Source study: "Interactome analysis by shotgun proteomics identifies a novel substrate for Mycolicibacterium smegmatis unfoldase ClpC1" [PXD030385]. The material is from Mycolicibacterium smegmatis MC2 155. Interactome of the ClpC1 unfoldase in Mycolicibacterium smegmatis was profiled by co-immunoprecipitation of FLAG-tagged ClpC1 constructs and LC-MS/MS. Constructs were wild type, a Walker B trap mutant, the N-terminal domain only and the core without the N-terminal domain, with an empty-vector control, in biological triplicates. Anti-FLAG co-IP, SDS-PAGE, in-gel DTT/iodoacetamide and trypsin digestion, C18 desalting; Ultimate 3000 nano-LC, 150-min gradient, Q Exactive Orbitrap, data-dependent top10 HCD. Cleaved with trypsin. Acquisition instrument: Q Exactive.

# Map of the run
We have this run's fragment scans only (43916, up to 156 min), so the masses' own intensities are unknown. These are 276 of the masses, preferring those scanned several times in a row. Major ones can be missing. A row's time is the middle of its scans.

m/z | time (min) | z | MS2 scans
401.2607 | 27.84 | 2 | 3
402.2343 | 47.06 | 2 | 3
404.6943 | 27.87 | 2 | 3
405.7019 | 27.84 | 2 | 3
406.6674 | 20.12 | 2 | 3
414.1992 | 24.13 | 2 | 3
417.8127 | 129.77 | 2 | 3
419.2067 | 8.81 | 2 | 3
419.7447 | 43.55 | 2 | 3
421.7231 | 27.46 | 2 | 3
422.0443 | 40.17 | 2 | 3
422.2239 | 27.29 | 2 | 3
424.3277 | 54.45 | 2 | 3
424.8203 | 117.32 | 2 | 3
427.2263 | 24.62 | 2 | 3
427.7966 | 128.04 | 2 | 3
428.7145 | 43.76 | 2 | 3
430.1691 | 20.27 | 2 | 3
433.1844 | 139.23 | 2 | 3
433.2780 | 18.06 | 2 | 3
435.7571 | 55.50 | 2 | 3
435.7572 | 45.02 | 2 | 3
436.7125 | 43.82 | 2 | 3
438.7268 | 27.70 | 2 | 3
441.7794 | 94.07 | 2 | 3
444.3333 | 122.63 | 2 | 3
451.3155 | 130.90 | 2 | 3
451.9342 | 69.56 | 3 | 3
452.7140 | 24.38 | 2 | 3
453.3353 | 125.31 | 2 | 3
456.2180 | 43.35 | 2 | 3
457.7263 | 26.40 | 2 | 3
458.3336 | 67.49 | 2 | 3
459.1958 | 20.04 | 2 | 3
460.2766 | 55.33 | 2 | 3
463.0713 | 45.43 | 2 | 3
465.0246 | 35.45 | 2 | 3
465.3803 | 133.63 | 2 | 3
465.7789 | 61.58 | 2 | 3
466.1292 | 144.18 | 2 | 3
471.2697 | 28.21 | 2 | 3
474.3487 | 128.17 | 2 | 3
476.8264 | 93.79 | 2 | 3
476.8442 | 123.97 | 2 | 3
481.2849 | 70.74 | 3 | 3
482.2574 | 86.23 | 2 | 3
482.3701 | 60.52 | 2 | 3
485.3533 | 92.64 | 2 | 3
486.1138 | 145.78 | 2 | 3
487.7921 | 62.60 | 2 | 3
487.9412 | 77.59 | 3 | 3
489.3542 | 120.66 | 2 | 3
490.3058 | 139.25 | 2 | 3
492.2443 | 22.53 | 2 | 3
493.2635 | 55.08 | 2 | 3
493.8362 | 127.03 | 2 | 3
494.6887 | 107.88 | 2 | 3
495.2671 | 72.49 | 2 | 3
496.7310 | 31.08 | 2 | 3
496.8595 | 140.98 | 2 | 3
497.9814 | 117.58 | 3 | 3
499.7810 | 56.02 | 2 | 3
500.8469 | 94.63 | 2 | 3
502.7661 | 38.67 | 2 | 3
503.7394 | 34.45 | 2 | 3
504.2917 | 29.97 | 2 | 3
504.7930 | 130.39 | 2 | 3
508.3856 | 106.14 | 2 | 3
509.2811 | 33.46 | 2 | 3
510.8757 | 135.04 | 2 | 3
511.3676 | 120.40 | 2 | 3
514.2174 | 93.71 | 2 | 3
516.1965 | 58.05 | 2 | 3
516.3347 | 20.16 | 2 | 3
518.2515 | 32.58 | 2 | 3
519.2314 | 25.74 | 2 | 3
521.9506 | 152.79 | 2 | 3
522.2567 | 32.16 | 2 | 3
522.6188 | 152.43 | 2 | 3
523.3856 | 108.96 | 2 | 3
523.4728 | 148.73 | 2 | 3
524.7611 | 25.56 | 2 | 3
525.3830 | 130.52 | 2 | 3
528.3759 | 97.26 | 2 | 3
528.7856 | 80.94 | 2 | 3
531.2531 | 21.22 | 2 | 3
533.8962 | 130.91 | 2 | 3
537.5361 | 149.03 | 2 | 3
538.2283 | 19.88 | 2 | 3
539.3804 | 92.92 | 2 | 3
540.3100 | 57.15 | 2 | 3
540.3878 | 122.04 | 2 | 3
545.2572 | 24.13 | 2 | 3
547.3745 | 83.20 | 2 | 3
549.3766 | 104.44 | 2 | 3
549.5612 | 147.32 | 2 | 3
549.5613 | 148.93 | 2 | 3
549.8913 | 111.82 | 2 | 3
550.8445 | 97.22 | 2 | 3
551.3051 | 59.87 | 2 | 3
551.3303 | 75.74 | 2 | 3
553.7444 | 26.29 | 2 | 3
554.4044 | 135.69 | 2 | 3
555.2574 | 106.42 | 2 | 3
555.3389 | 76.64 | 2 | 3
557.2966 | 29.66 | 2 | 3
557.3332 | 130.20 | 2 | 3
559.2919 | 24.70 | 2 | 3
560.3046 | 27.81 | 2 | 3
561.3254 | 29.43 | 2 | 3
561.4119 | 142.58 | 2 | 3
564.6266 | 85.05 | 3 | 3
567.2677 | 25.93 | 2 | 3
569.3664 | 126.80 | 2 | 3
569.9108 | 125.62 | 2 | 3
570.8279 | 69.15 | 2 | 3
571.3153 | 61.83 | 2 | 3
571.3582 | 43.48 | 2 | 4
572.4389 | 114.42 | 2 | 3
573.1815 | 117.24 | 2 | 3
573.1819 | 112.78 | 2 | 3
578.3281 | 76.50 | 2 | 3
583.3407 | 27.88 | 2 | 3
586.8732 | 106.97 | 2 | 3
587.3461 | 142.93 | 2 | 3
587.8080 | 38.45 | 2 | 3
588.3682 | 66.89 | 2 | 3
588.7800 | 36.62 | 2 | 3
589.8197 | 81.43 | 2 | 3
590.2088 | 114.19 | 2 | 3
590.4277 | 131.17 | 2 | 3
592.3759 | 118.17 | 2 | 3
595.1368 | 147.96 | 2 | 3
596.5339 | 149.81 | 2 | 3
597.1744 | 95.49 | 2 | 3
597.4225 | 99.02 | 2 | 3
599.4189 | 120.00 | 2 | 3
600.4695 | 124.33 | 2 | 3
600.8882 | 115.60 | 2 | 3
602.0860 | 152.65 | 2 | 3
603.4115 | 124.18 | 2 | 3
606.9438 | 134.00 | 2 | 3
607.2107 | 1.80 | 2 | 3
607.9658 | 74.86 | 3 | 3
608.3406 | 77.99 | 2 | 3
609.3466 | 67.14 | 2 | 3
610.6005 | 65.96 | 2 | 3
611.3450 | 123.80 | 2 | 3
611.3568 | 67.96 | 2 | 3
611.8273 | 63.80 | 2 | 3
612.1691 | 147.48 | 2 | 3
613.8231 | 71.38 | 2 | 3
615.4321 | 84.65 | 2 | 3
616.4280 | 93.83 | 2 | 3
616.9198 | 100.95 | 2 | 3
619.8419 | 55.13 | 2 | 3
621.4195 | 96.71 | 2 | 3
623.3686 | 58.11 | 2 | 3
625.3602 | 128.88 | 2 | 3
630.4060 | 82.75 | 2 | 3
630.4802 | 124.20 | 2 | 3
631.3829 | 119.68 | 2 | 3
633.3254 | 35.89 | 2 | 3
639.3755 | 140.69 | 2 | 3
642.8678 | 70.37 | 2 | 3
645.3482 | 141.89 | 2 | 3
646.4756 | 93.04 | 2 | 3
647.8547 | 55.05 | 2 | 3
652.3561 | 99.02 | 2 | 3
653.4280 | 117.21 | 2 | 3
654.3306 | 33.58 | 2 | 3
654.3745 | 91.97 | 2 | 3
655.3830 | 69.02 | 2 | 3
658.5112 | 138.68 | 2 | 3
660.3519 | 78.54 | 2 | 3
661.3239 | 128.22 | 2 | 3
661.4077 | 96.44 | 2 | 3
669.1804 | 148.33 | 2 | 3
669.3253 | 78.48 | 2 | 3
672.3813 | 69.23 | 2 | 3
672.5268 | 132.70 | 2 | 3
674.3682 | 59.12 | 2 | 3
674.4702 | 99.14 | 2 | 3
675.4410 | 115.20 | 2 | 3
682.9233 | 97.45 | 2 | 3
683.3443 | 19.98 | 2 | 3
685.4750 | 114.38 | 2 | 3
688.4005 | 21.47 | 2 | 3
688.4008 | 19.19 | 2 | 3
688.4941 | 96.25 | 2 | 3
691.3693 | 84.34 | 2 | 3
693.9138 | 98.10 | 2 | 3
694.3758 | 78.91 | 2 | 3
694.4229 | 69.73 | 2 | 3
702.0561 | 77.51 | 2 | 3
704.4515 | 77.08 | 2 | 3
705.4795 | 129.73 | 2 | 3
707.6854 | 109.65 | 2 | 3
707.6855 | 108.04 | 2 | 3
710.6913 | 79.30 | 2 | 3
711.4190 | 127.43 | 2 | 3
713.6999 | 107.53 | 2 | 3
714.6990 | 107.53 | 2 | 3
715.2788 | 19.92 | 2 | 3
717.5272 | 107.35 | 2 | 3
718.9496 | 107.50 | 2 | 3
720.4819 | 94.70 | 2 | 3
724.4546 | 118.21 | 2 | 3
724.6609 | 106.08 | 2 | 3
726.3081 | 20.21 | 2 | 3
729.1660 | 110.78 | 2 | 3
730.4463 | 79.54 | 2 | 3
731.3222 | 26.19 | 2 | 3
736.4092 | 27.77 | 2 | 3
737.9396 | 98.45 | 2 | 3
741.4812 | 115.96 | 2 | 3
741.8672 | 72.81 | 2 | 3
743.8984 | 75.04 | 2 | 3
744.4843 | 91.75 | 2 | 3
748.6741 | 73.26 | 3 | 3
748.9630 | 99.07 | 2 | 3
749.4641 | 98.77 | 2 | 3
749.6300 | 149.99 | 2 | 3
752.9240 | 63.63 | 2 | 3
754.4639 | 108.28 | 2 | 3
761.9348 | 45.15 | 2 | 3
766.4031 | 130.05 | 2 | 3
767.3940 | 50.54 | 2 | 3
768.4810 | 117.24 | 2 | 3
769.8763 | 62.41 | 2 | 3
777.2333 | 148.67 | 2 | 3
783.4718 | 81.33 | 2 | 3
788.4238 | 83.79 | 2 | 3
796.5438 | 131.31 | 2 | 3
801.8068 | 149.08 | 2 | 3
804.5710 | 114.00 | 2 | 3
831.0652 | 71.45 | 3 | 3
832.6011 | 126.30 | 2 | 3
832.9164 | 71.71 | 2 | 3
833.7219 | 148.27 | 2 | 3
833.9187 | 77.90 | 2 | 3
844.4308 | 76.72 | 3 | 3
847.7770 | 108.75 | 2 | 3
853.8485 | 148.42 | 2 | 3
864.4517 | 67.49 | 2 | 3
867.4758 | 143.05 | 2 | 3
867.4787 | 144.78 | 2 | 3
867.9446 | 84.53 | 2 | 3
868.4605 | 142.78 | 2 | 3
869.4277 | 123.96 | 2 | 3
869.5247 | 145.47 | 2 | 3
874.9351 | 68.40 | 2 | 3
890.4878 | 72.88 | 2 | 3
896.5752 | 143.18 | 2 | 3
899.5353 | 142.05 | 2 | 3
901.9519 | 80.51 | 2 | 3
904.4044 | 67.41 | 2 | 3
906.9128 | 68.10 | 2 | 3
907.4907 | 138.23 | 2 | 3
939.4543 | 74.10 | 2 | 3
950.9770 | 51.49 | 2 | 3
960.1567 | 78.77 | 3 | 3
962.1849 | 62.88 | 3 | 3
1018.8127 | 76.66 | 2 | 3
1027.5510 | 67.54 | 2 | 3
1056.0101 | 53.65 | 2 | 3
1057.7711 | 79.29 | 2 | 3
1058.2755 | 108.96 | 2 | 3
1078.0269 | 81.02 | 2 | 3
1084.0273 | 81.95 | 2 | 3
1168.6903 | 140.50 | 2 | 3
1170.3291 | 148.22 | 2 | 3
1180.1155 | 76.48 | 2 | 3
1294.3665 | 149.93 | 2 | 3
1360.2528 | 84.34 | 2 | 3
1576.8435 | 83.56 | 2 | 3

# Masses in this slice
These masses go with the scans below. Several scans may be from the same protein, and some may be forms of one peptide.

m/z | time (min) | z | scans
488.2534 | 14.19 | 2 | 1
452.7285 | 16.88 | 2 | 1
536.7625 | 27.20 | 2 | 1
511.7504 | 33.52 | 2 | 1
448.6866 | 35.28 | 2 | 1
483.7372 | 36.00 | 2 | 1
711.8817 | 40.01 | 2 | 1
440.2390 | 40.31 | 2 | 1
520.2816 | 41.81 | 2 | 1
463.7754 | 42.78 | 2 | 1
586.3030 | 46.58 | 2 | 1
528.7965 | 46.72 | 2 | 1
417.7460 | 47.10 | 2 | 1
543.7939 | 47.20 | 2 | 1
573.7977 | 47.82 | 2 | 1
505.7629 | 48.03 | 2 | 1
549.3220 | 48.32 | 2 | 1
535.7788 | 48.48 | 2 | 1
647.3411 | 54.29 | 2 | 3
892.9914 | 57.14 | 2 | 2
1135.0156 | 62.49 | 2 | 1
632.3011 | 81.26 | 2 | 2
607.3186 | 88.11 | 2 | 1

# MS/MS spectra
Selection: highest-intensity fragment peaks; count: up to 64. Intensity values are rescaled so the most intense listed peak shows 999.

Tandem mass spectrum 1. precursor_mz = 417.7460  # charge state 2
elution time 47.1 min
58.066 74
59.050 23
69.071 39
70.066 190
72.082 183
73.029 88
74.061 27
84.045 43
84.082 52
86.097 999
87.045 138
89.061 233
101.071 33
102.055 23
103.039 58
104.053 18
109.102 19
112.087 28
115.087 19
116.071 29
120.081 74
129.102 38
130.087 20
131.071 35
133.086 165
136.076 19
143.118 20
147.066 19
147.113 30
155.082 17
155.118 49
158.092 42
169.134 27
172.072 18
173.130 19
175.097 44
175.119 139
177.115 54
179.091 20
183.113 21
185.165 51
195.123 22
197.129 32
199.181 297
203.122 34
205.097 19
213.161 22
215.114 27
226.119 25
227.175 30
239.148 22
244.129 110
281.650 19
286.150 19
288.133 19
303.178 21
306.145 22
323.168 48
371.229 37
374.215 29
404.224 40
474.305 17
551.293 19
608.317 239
Best candidate: IIGFTAGR (prob. 99%)
Annotation: imm(L/I) at 86.097 | a2 at 199.181 | y6 at 608.317 | y1 at 175.119 | imm(F) at 120.081 | y1-NH3 at 158.092 | y4 at 404.224 | b2 at 227.175 | imm(R-NH3) at 112.087 | y2-NH3 at 215.114 | imm(T) at 74.061 | int(GFT) at 306.145 | y3 at 303.178 | int(GFT-H2O) at 288.133 | y5 at 551.293 | int(GF) at 205.097 | y3-NH3 at 286.150

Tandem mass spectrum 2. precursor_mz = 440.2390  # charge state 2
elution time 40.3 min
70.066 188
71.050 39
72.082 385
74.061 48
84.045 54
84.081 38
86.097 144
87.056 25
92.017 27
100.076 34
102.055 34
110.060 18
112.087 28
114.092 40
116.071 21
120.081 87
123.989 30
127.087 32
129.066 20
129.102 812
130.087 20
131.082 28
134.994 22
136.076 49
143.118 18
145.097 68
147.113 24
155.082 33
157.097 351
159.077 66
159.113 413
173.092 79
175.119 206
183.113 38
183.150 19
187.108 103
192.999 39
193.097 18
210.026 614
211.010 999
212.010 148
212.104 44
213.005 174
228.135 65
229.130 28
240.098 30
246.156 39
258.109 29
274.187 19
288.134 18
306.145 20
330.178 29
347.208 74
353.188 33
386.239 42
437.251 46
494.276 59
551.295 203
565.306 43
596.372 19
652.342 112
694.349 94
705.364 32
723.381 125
Best candidate: GVATGFTAR (prob. 99%)
Annotation: a2 at 129.102 | imm(V) at 72.082 | b2 at 157.097 | y1 at 175.119 | y5 at 551.295 | y7 at 723.381 | y6 at 652.342 | imm(F) at 120.081 | y3 at 347.208 | b3 at 228.135 | y4 at 494.276 | imm(T) at 74.061 | y2 at 246.156 | y7-H2O 2+ at 353.188 | b8 at 705.364 | y3-NH3 at 330.178 | y2-NH3 at 229.130 | imm(R-NH3) at 112.087 | int(TGF) at 306.145 | int(TGF-H2O) at 288.134

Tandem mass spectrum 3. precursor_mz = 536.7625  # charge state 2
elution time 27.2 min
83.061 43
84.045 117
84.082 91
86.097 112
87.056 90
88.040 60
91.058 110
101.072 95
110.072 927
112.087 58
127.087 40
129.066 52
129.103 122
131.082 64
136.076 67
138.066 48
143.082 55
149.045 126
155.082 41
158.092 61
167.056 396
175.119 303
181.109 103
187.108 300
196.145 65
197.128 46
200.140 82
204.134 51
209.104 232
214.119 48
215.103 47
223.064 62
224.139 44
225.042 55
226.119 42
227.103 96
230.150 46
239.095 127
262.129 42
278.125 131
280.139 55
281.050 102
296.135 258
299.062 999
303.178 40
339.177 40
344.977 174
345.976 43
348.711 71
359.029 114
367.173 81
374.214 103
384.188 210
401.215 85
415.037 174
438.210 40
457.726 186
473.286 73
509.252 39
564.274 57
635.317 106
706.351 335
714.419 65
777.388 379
Best candidate: SAHAAAYPER (prob. 99%)
Annotation: imm(H) at 110.072 | y7 at 777.388 | y6 at 706.351 | y1 at 175.119 | b3 at 296.135 | y3-NH3 at 384.188 | y8 2+ at 457.726 | b3-H2O at 278.125 | imm(E-H2O) at 84.045 | y5 at 635.317 | y3 at 401.215 | b4 at 367.173 | imm(Y) at 136.076 | a2 at 131.082 | y1-NH3 at 158.092 | imm(R-NH3) at 112.087 | y4 at 564.274 | int(AHA) at 280.139 | int(AAA) at 214.119 | a4 at 339.177 | b5 at 438.210 | b6 at 509.252

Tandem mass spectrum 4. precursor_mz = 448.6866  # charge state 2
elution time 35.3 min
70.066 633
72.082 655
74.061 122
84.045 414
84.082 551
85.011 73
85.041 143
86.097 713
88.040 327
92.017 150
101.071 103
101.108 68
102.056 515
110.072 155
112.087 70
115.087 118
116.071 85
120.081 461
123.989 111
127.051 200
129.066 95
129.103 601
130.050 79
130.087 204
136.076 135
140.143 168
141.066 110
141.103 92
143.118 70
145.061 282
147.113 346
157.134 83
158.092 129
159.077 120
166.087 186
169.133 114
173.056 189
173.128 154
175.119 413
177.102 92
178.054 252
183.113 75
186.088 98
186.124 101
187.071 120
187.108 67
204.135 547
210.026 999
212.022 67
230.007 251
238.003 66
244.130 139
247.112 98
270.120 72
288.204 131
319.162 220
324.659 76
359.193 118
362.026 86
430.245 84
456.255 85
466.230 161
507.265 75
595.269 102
Best candidate: DGEEFDGK (prob. 99%)
Annotation: y1-H2O at 129.103 | imm(K-NH3) at 84.082 | y2 at 204.135 | imm(E) at 102.056 | imm(F) at 120.081 | imm(E-H2O) at 84.045 | y1 at 147.113 | a1 at 88.040 | a2 at 145.061 | y3 at 319.162 | y1-NH3 at 130.087 | b2 at 173.056 | y4 at 466.230 | y5 at 595.269 | y2-H2O at 186.124 | imm(K) at 101.108 | y2-NH3 at 187.108

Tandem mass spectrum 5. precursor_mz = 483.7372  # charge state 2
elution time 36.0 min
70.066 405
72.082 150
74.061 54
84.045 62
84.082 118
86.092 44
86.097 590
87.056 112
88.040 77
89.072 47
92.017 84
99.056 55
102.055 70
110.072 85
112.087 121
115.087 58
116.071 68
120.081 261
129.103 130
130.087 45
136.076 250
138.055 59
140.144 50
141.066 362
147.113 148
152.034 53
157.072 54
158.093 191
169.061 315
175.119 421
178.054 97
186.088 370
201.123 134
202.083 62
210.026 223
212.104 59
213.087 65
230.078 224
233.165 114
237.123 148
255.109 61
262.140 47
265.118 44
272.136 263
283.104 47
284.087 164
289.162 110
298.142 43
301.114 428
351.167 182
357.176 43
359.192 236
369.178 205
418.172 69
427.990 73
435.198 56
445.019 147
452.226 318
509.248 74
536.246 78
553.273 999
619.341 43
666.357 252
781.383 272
Best candidate: ANDITYNR (prob. 99%)
Annotation: y4 at 553.273 | imm(L/I) at 86.097 | b3 at 301.114 | y1 at 175.119 | b2 at 186.088 | y3 at 452.226 | b2-NH3 at 169.061 | y6 at 781.383 | y2-NH3 at 272.136 | y5 at 666.357 | imm(Y) at 136.076 | int(ND) at 230.078 | a2 at 158.093 | b3-NH3 at 284.087 | int(TY-CO) at 237.123 | imm(R-NH3) at 112.087 | imm(N) at 87.056 | y2 at 289.162 | y4-NH3 at 536.246 | imm(D) at 88.040 | int(ND-CO) at 202.083 | y3-NH3 at 435.198 | imm(T) at 74.061 | b3-H2O at 283.104 | int(TY) at 265.118

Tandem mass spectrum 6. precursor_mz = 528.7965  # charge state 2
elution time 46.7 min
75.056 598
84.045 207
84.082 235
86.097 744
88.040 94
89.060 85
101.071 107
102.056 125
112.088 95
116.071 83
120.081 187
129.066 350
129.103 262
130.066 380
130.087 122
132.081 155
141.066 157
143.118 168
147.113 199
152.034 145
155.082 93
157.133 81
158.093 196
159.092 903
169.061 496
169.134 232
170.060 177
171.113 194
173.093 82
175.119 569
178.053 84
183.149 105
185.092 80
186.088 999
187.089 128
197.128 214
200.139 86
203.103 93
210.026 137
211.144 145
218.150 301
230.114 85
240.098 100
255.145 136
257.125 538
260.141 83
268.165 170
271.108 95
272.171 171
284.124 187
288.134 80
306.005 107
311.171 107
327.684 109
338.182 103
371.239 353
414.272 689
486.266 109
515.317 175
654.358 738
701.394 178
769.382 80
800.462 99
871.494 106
Best candidate: GQAVWTPVAK (prob. 99%)
Annotation: b2 at 186.088 | imm(W) at 159.092 | y4 at 414.272 | b3 at 257.125 | b2-NH3 at 169.061 | y2 at 218.150 | y1-H2O at 129.103 | imm(K-NH3) at 84.082 | imm(Q-NH3) at 84.045 | y1 at 147.113 | a2 at 158.093 | y6 at 701.394 | y5 at 515.317 | int(PVA) at 268.165 | b2 isotope at 187.089 | y1-NH3 at 130.087 | imm(Q) at 101.071 | y8 at 871.494 | b4-H2O at 338.182 | b3-NH3 at 240.098 | y7 at 800.462 | y2-H2O at 200.139
Probably co-isolated: WTDPADVPR, 2+, precursor 528.76. Ions: y1 at 175.119 | y2 at 272.171 | b2 at 288.134 | y3 at 371.239 | y4 at 486.266 | y6 at 654.358 | y7 at 769.382

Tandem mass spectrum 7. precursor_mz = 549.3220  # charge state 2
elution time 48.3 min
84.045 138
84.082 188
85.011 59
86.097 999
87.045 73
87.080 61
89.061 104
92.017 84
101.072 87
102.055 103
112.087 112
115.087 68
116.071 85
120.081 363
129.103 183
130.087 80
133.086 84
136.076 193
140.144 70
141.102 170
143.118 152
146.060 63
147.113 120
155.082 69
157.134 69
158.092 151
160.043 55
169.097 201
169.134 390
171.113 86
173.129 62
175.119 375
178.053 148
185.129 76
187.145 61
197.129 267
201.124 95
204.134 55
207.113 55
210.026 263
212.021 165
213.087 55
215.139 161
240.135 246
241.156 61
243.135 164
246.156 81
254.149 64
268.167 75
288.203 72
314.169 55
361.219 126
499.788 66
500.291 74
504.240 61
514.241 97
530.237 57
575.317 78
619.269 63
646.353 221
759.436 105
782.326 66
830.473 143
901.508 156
Best candidate: VPAALAVDSVR (prob. 99%)
Annotation: imm(L/I) at 86.097 | a2 at 169.134 | y1 at 175.119 | b2 at 197.129 | int(PAA) at 240.135 | y6 at 646.353 | y9 at 901.508 | y1-NH3 at 158.092 | y8 at 830.473 | y3 at 361.219 | imm(R-NH3) at 112.087 | y7 at 759.436 | y5 at 575.317 | b3 at 268.167 | y10 2+ isotope at 500.291 | y10 2+ at 499.788

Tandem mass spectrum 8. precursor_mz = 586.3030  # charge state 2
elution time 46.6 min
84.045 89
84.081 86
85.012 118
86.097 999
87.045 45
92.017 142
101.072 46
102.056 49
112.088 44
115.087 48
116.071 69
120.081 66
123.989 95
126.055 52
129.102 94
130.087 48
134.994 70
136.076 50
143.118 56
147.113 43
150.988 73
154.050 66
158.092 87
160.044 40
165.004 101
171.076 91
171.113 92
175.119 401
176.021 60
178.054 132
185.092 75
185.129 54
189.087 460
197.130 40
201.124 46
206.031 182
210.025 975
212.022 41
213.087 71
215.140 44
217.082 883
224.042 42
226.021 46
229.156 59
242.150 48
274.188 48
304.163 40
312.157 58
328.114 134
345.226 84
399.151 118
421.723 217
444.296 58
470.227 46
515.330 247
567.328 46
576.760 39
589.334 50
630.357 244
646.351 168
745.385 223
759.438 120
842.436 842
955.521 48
Best candidate: SEIPDDAVAVR (prob. 99%)
Annotation: imm(L/I) at 86.097 | b2 at 217.082 | y8 at 842.436 | a2 at 189.087 | y1 at 175.119 | y5 at 515.330 | y6 at 630.357 | y7 at 745.385 | y8 2+ at 421.723 | int(PDD) at 328.114 | int(PDDA) at 399.151 | int(AV) at 171.113 | imm(E-H2O) at 84.045 | y1-NH3 at 158.092 | y3 at 345.226 | int(PD-CO) at 185.092 | int(PD) at 213.087 | b3-H2O at 312.157 | y4 at 444.296 | int(AV-CO) at 143.118 | imm(E) at 102.056 | y2 at 274.188 | int(AVA) at 242.150 | y9 at 955.521 | imm(R-NH3) at 112.088

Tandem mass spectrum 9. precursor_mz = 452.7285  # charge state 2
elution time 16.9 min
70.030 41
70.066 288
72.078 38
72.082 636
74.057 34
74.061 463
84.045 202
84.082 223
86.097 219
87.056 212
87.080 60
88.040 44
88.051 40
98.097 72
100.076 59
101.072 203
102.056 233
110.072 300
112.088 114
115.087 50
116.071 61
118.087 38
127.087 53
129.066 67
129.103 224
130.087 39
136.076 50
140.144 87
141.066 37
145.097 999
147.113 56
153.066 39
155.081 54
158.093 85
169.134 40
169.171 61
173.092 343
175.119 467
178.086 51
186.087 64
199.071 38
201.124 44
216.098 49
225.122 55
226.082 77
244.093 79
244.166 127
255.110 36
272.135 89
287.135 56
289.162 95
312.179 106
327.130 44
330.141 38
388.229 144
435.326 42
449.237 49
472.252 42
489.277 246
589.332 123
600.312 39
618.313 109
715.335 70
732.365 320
Best candidate: TANETVNR (prob. 99%)
Annotation: a2 at 145.097 | imm(V) at 72.082 | y1 at 175.119 | a1 at 74.061 | b2 at 173.092 | y6 at 732.365 | y4 at 489.277 | imm(E) at 102.056 | imm(N) at 87.056 | imm(E-H2O) at 84.045 | y3 at 388.229 | imm(R-NH3) at 112.088 | y5 at 618.313 | y2 at 289.162 | y2-NH3 at 272.135 | y1-NH3 at 158.093 | int(NE) at 244.093 | int(NE-H2O) at 226.082 | y6-NH3 at 715.335 | int(AN) at 186.087 | b3 at 287.135 | b2-H2O at 155.081 | int(NE-CO) at 216.098 | int(TV) at 201.124 | y4-NH3 at 472.252 | y5-H2O at 600.312

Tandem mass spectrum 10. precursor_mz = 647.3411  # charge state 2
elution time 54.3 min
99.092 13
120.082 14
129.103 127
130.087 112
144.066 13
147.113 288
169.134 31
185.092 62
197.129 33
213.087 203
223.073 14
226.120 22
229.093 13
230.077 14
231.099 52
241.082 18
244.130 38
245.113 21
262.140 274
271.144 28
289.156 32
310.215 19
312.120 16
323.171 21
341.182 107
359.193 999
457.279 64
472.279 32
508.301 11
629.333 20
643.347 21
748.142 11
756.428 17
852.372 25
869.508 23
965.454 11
Best candidate: none found

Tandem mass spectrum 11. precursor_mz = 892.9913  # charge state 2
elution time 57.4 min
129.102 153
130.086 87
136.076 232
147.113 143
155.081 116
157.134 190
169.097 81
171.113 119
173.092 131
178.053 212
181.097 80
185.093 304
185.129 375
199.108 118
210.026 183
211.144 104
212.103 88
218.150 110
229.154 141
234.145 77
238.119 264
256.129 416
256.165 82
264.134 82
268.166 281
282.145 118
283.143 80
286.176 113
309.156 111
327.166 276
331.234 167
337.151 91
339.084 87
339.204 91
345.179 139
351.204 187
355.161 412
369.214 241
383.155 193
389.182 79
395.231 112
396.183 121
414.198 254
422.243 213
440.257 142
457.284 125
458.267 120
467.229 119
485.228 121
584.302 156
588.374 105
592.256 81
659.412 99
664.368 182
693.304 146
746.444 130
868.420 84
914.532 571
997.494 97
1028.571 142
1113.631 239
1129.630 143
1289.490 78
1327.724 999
Best candidate: LATTAPTTNPASASAVLAK (prob. 99%)
Annotation: y14 at 1327.724 | y10 at 914.532 | int(PAS) at 256.129 | b2 at 185.129 | b3-H2O at 268.166 | int(PASA) at 327.166 | int(PAS-H2O) at 238.119 | int(PTTN) at 414.198 | b4-H2O at 369.214 | a2 at 157.134 | y14 2+ at 664.368 | y3 at 331.234 | y1-H2O at 129.102 | y1 at 147.113 | y12 at 1129.630 | y11 at 1028.571 | b5-H2O at 440.257 | int(ATTA) at 345.179 | y8 at 746.444 | b5 at 458.267 | b3 at 286.176 | y2 at 218.150 | y6 at 588.374 | y7 at 659.412 | y1-NH3 at 130.086 | int(NPA) at 283.143

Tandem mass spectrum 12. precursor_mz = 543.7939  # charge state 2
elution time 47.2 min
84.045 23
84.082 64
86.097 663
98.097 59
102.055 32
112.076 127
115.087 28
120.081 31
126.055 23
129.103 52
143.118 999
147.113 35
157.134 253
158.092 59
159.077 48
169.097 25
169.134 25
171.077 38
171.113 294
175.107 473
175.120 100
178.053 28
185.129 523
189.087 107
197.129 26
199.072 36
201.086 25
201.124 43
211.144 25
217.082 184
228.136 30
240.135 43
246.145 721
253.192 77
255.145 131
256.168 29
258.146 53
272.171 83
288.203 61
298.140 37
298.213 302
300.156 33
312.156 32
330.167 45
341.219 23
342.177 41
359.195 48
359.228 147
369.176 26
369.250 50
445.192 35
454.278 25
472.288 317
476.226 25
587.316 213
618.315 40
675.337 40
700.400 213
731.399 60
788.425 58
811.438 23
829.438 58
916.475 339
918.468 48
Best candidate: AVSELDISPR (prob. 99%)
Annotation: a2 at 143.118 | imm(L/I) at 86.097 | y8 at 916.475 | y4 at 472.288 | b2 at 171.113 | y6 at 700.400 | y5 at 587.316 | int(SE) at 217.082 | y2-NH3 at 255.145 | int(SE-CO) at 189.087 | y1 at 175.120 | y2 at 272.171 | y1-NH3 at 158.092 | y7 at 829.438 | b3 at 258.146 | int(SEL) at 330.167 | int(IS) at 201.124 | b3-H2O at 240.135 | y3-NH3 at 342.177 | int(SE-H2O) at 199.072 | int(SELD) at 445.192 | imm(E) at 102.055 | int(SEL-H2O) at 312.156 | b4-H2O at 369.176 | y4-H2O at 454.278 | imm(E-H2O) at 84.045 | y7-H2O at 811.438

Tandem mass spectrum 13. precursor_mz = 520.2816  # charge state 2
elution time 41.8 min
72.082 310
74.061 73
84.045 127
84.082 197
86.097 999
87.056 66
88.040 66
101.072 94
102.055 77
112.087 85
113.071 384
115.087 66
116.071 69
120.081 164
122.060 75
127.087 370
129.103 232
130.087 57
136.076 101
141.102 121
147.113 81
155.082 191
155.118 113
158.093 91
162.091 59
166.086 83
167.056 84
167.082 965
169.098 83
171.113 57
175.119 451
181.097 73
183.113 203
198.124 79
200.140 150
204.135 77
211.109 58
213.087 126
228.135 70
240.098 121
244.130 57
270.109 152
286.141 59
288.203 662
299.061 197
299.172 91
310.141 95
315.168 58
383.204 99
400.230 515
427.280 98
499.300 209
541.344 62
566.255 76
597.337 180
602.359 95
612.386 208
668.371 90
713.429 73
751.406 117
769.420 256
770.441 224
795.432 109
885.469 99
Best candidate: GPDGTLVPAGR (prob. 99%)
Annotation: imm(L/I) at 86.097 | y4 at 400.230 | y1 at 175.119 | a2 at 127.087 | imm(V) at 72.082 | y8 at 770.441 | y5 at 499.300 | y6 at 612.386 | b2 at 155.082 | b3 at 270.109 | y9 at 885.469 | y4-NH3 at 383.204 | y1-NH3 at 158.093 | imm(R-NH3) at 112.087 | y7 at 713.429 | imm(T) at 74.061 | imm(D) at 88.040

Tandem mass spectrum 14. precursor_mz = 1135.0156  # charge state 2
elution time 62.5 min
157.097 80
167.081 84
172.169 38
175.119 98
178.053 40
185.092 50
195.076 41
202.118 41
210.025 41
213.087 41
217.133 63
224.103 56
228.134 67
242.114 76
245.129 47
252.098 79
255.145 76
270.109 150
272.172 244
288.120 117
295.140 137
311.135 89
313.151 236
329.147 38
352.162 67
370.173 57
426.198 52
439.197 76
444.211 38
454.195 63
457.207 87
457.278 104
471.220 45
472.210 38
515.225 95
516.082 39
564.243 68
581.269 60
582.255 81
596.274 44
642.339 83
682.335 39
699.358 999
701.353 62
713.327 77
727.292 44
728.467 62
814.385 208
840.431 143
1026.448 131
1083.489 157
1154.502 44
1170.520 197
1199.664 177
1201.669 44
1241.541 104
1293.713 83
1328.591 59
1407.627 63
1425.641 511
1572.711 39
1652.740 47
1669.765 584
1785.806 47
Best candidate: [Acetyl]-TSGPSQPFPSASGPDDGPSWPR (prob. 99%)
Annotation: y6 at 699.358 | y16 at 1669.765 | y14 at 1425.641 | y2 at 272.172 | int(PSQ) at 313.151 | y7 at 814.385 | y11 at 1170.520 | y10 at 1083.489 | b3-H2O at 270.109 | int(PSQ-H2O) at 295.140 | b3 at 288.120 | y1 at 175.119 | int(PS-H2O) at 167.081 | y5 at 642.339 | b6-H2O at 582.255 | int(PS-CO) at 157.097 | y14 2+ at 713.327 | int(SGP) at 242.114 | y2-NH3 at 255.145 | b5-H2O at 454.195 | y14-H2O at 1407.627 | int(PF-CO) at 217.133 | y13 at 1328.591 | int(GPSQ) at 370.173 | int(SGP-H2O) at 224.103 | int(PS) at 185.092 | y16-NH3 at 1652.740 | int(PF) at 245.129 | b2-H2O at 213.087 | y15 at 1572.711 | y6-NH3 at 682.335 | a5 at 444.211 | b5 at 472.210 | int(SGPS) at 329.147

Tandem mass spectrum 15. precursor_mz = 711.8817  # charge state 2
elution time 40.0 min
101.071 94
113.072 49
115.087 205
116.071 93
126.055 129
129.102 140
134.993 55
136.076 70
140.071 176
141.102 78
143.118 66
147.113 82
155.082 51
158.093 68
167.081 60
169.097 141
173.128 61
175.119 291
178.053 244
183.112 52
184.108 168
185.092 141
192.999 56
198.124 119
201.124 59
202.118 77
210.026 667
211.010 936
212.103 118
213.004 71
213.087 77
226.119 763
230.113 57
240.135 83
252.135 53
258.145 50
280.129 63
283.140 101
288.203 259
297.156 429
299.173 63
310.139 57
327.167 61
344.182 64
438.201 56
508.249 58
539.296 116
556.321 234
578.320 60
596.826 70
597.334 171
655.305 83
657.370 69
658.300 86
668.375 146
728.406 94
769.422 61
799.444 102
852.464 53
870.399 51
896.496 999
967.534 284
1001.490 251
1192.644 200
Best candidate: QTPQAPAATPGQVR at M+1 (prob. 99%)
Annotation: y9 at 896.496 | int(PQA) at 297.156 | y1 at 175.119 | y10 at 967.534 | y5 at 556.321 | y12 at 1192.644 | b2-H2O at 212.103 | y5-NH3 at 539.296 | y8 at 799.444 | int(PGQ) at 283.140 | a1 at 101.071 | y7 at 728.406 | int(APA) at 240.135 | b2-NH3 at 213.087 | a2 at 202.118 | y12 2+ at 596.826 | y6 at 657.370 | y1-NH3 at 158.093 | a3 at 299.173 | b3 at 327.167 | b5-H2O at 508.249 | b2 at 230.113 | b3-NH3 at 310.139 | b4-NH3 at 438.201

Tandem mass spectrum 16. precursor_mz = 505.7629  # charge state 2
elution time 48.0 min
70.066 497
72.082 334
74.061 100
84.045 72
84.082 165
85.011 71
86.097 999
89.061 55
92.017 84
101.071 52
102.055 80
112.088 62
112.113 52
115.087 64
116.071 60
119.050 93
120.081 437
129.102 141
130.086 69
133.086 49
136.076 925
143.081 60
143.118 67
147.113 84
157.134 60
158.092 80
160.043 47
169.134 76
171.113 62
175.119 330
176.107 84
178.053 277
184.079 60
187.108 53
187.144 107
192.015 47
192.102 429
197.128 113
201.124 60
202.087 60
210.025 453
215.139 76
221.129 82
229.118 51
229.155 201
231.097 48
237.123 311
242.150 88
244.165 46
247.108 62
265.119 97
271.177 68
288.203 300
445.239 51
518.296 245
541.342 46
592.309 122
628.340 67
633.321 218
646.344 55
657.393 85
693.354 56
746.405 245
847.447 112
Best candidate: YTIDTELR (prob. 99%)
Annotation: imm(L/I) at 86.097 | imm(Y) at 136.076 | y1 at 175.119 | a2 at 237.123 | y2 at 288.203 | y6 at 746.405 | y4 at 518.296 | y5 at 633.321 | int(TI-H2O) at 197.128 | y7 at 847.447 | int(TI-CO) at 187.144 | imm(T) at 74.061 | b2 at 265.119 | y1-NH3 at 158.092 | imm(E) at 102.055 | int(TI) at 215.139 | imm(E-H2O) at 84.045 | y2-NH3 at 271.177 | b2-H2O at 247.108 | imm(R-NH3) at 112.088 | int(ID-CO) at 201.124 | int(ID) at 229.118 | int(TE) at 231.097

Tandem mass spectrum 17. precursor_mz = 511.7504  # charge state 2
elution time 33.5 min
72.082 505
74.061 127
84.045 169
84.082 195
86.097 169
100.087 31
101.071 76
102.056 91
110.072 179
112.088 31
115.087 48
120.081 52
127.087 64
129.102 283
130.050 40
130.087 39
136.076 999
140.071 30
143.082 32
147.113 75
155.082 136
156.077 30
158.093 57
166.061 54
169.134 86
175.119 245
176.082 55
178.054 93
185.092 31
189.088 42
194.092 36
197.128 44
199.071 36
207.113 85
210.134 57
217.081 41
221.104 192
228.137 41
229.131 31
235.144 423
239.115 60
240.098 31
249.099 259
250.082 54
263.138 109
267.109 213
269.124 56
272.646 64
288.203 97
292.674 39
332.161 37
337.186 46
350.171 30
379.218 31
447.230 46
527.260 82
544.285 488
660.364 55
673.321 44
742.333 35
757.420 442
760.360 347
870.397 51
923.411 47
Best candidate: VYSEPGNTR (prob. 99%)
Annotation: imm(Y) at 136.076 | imm(V) at 72.082 | y5 at 544.285 | a2 at 235.144 | y7 at 760.360 | y1 at 175.119 | imm(E-H2O) at 84.045 | int(PG) at 155.082 | imm(T) at 74.061 | b2 at 263.138 | imm(E) at 102.056 | y5-NH3 at 527.260 | y5 2+ at 272.646 | int(PG-CO) at 127.087 | y1-NH3 at 158.093 | int(PGN) at 269.124 | y8 at 923.411 | y4 at 447.230 | y6 at 673.321 | int(SE-CO) at 189.088 | int(SE) at 217.081 | b3-H2O at 332.161 | int(SE-H2O) at 199.071 | imm(R-NH3) at 112.088 | b3 at 350.171

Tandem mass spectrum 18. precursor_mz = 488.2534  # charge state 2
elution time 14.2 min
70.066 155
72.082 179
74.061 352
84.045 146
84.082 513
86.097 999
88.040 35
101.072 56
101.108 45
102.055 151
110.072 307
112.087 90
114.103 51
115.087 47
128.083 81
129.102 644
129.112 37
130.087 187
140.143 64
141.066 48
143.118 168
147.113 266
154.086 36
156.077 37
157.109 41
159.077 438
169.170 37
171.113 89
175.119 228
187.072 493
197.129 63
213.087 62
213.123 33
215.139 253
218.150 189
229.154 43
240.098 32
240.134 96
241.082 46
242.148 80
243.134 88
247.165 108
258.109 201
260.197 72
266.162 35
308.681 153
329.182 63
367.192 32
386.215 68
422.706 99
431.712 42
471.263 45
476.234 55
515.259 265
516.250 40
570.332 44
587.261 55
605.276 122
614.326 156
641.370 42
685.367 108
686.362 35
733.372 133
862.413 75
Best candidate: IEKEEEAK (prob. 99%)
Annotation: imm(L/I) at 86.097 | y1-H2O at 129.102 | imm(K-NH3) at 84.082 | y1 at 147.113 | a2 at 215.139 | y2 at 218.150 | y1-NH3 at 130.087 | imm(E) at 102.055 | imm(E-H2O) at 84.045 | y6 at 733.372 | y5 at 605.276 | y7-H2O 2+ at 422.706 | b2 at 243.134 | y7 at 862.413 | y3-H2O at 329.182 | y4 at 476.234 | y5-H2O at 587.261 | imm(K) at 101.108 | y7 2+ at 431.712 | y6 2+ at 367.192

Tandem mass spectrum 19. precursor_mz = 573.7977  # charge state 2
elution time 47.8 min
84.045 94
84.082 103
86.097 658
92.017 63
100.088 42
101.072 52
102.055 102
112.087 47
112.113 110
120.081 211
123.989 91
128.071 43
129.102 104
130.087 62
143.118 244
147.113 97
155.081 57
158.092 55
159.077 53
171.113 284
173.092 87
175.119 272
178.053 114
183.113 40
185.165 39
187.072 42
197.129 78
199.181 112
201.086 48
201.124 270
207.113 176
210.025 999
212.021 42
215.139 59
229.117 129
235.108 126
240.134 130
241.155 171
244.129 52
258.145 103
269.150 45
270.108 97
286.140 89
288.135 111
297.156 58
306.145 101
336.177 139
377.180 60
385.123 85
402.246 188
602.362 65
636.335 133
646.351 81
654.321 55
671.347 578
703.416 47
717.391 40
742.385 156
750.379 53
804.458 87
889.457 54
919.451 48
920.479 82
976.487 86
Best candidate: VASFAPGDLNR (prob. 99%)
Annotation: imm(L/I) at 86.097 | y6 at 671.347 | b2 at 171.113 | y1 at 175.119 | a2 at 143.118 | imm(F) at 120.081 | y3 at 402.246 | y7 at 742.385 | y6 2+ at 336.177 | b3-H2O at 240.134 | int(ASF-H2O) at 288.135 | b3 at 258.145 | int(ASF) at 306.145 | int(PGD) at 270.108 | int(GDL) at 286.140 | y9 at 976.487 | int(ASFA) at 377.180 | y6-NH3 at 654.321 | y1-NH3 at 158.092 | y8 at 889.457 | imm(R-NH3) at 112.087

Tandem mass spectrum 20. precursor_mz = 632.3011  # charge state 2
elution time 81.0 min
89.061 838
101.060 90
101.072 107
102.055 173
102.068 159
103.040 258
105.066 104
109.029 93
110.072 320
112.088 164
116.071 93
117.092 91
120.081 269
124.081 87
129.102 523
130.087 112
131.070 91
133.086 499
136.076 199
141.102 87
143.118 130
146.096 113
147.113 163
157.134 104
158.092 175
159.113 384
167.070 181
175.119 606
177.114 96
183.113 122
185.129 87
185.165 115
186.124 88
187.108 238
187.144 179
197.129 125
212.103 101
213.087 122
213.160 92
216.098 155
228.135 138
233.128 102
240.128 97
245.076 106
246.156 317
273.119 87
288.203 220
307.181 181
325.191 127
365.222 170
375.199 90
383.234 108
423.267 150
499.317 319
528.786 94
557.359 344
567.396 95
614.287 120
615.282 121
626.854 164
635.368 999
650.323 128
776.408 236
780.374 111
Best candidate: SQGFGHAAFADR (prob. 90%)
Annotation: y1 at 175.119 | imm(H) at 110.072 | imm(F) at 120.081 | y1-NH3 at 158.092 | imm(R-NH3) at 112.088 | b2 at 216.098 | y6 at 650.323 | imm(Q) at 101.072 | b3 at 273.119

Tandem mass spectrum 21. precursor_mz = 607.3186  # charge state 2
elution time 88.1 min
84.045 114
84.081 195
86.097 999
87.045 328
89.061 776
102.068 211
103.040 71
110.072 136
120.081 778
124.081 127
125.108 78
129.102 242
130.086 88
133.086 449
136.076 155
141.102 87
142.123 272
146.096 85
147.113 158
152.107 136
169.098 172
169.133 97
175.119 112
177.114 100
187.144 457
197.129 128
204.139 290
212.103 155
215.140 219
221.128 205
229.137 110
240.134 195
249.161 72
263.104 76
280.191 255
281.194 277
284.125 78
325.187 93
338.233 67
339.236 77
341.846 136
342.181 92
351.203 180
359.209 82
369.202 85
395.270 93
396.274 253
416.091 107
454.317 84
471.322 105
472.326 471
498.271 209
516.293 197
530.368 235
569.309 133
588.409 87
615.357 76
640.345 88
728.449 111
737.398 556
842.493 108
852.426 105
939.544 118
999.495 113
Best candidate: LTFDPAAFGFK (prob. 99%)
Annotation: imm(L/I) at 86.097 | imm(F) at 120.081 | y7 at 737.398 | a2 at 187.144 | y1-H2O at 129.102 | b2 at 215.140 | y4 at 498.271 | imm(K-NH3) at 84.081 | int(PAA) at 240.134 | y3 at 351.203 | y1 at 147.113 | y5 at 569.309 | b2-H2O at 197.129 | y9 at 999.495 | y8 at 852.426 | y1-NH3 at 130.086 | y6 at 640.345 | y7 2+ at 369.202 | int(DPA) at 284.125

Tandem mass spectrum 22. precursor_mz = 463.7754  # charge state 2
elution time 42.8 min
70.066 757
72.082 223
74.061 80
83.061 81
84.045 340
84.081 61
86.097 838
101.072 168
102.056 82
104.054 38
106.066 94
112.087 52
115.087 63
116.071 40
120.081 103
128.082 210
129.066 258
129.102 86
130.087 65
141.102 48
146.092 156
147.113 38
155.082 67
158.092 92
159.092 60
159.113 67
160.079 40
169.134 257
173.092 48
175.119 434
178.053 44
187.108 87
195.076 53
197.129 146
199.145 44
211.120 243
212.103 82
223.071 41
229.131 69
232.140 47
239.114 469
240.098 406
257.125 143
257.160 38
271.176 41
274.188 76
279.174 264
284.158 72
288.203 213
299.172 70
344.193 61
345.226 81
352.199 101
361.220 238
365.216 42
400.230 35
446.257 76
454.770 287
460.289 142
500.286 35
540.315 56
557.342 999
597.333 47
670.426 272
Best candidate: QQLPVSVR (prob. 99%)
Annotation: y5 at 557.342 | imm(L/I) at 86.097 | imm(P) at 70.066 | b2-H2O at 239.114 | y1 at 175.119 | b2-NH3 at 240.098 | imm(Q-NH3) at 84.045 | p-H2O 2+ at 454.770 | y6 at 670.426 | y5 2+ at 279.174 | int(PV-CO) at 169.134 | y3 at 361.220 | imm(V) at 72.082 | a1 at 101.072 | int(PV) at 197.129 | b2 at 257.125 | y4 at 460.289 | b3-H2O at 352.199 | y1-NH3 at 158.092 | int(VS) at 187.108 | y2 at 274.188 | a2 at 229.131 | int(VS-CO) at 159.113 | y3-NH3 at 344.193 | y5-NH3 at 540.315 | imm(R-NH3) at 112.087 | y2-NH3 at 257.160

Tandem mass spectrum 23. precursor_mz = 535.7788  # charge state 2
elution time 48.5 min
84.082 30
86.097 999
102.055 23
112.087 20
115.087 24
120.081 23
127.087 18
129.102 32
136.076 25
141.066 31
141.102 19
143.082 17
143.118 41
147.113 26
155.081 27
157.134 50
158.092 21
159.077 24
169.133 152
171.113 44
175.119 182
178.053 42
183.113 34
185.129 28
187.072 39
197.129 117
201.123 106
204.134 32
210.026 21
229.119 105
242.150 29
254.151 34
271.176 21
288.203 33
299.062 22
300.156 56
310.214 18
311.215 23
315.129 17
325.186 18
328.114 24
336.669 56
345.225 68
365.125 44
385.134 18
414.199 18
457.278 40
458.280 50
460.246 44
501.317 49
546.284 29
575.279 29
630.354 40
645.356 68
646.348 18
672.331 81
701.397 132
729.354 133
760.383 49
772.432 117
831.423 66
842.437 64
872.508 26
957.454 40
Best candidate: IDLGPDDVAR (prob. 99%)
Annotation: imm(L/I) at 86.097 | y1 at 175.119 | y7 at 729.354 | a2 at 201.123 | b2 at 229.119 | y6 at 672.331 | y3 at 345.225 | y8 at 842.437 | y6 2+ at 336.669 | int(LG) at 171.113 | int(LG-CO) at 143.118 | y5 at 575.279 | int(GP) at 155.081 | int(PDD) at 328.114 | y1-NH3 at 158.092 | imm(R-NH3) at 112.087 | int(GPDD) at 385.134 | int(GP-CO) at 127.087

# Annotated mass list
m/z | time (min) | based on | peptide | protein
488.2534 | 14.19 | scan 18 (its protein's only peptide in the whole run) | IEKEEEAK | Membrane protein insertase YidC (A0R7J7) (rests on one peptide)
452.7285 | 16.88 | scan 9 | TANETVNR | fadD6
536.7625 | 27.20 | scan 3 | SAHAAAYPER | Peptidase M20 domain-containing protein 2 (A0QT17)
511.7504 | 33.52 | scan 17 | VYSEPGNTR | histidine kinase (A0QSK9)
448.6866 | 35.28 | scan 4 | DGEEFDGK | fadD6
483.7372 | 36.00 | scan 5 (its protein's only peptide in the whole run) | ANDITYNR | rplT (rests on one peptide)
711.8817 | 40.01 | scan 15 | QTPQAPAATPGQVR at M+1 | TROVE domain protein (I7FFJ8)
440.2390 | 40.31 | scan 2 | GVATGFTAR | fadD6
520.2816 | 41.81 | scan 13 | GPDGTLVPAGR | Probable arabinosyltransferase A (A0R614)
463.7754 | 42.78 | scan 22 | QQLPVSVR | Peptidase M20 domain-containing protein 2 (A0QT17)
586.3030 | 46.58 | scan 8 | SEIPDDAVAVR | Probable arabinosyltransferase A (A0R614)
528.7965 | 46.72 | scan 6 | GQAVWTPVAK | TROVE domain protein (I7FFJ8)
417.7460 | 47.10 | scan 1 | IIGFTAGR | TROVE domain protein (I7FFJ8)
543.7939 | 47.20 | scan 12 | AVSELDISPR | TROVE domain protein (I7FFJ8)
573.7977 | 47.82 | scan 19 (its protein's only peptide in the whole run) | VASFAPGDLNR | Aminotransferase class III (I7F950) (rests on one peptide)
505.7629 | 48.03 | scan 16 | YTIDTELR | histidine kinase (A0QSK9)
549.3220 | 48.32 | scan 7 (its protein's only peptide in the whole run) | VPAALAVDSVR | Tetratricopeptide repeat family protein (A0QYV7) (rests on one peptide)
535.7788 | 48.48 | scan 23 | IDLGPDDVAR | trpD
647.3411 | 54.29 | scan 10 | no label | -
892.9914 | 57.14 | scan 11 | LATTAPTTNPASASAVLAK | fadD6
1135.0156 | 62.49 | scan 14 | [Acetyl]-TSGPSQPFPSASGPDDGPSWPR | trpD
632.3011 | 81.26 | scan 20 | SQGFGHAAFADR | fadD6
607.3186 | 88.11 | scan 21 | LTFDPAAFGFK | trpD

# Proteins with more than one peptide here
- Scans 1, 6, 12 and 15: 4 peptides of TROVE domain protein (MSMEI_1162, I7FFJ8). These scans cover residues 22-35, 368-377, 441-448 and 455-464 of its 575 residues.
- Scans 2, 4, 9, 11 and 20: 5 peptides of Fatty-acid-CoA ligase FadD6 (fadD6, I7GER0). These scans cover residues 33-41, 76-83, 176-194, 441-452 and 505-512 of its 592 residues.
- Scans 3 and 22: 2 peptides of Peptidase M20 domain-containing protein 2 (MSMEG_1679, A0QT17). These scans cover residues 177-186 and 206-213 of its 385 residues.
- Scans 8 and 13: 2 peptides of Probable arabinosyltransferase A (MSMEG_6389, A0R614). These scans cover residues 891-901 and 921-931 of its 1082 residues.
- Scans 14, 21 and 23: 3 peptides of Anthranilate phosphoribosyltransferase (trpD, A0R048). These scans cover residues 2-23, 152-161 and 266-276 of its 364 residues.
- Scans 16 and 17: 2 peptides of histidine kinase (MSMEG_1515, A0QSK9). These scans cover residues 295-302 and 464-472 of its 490 residues.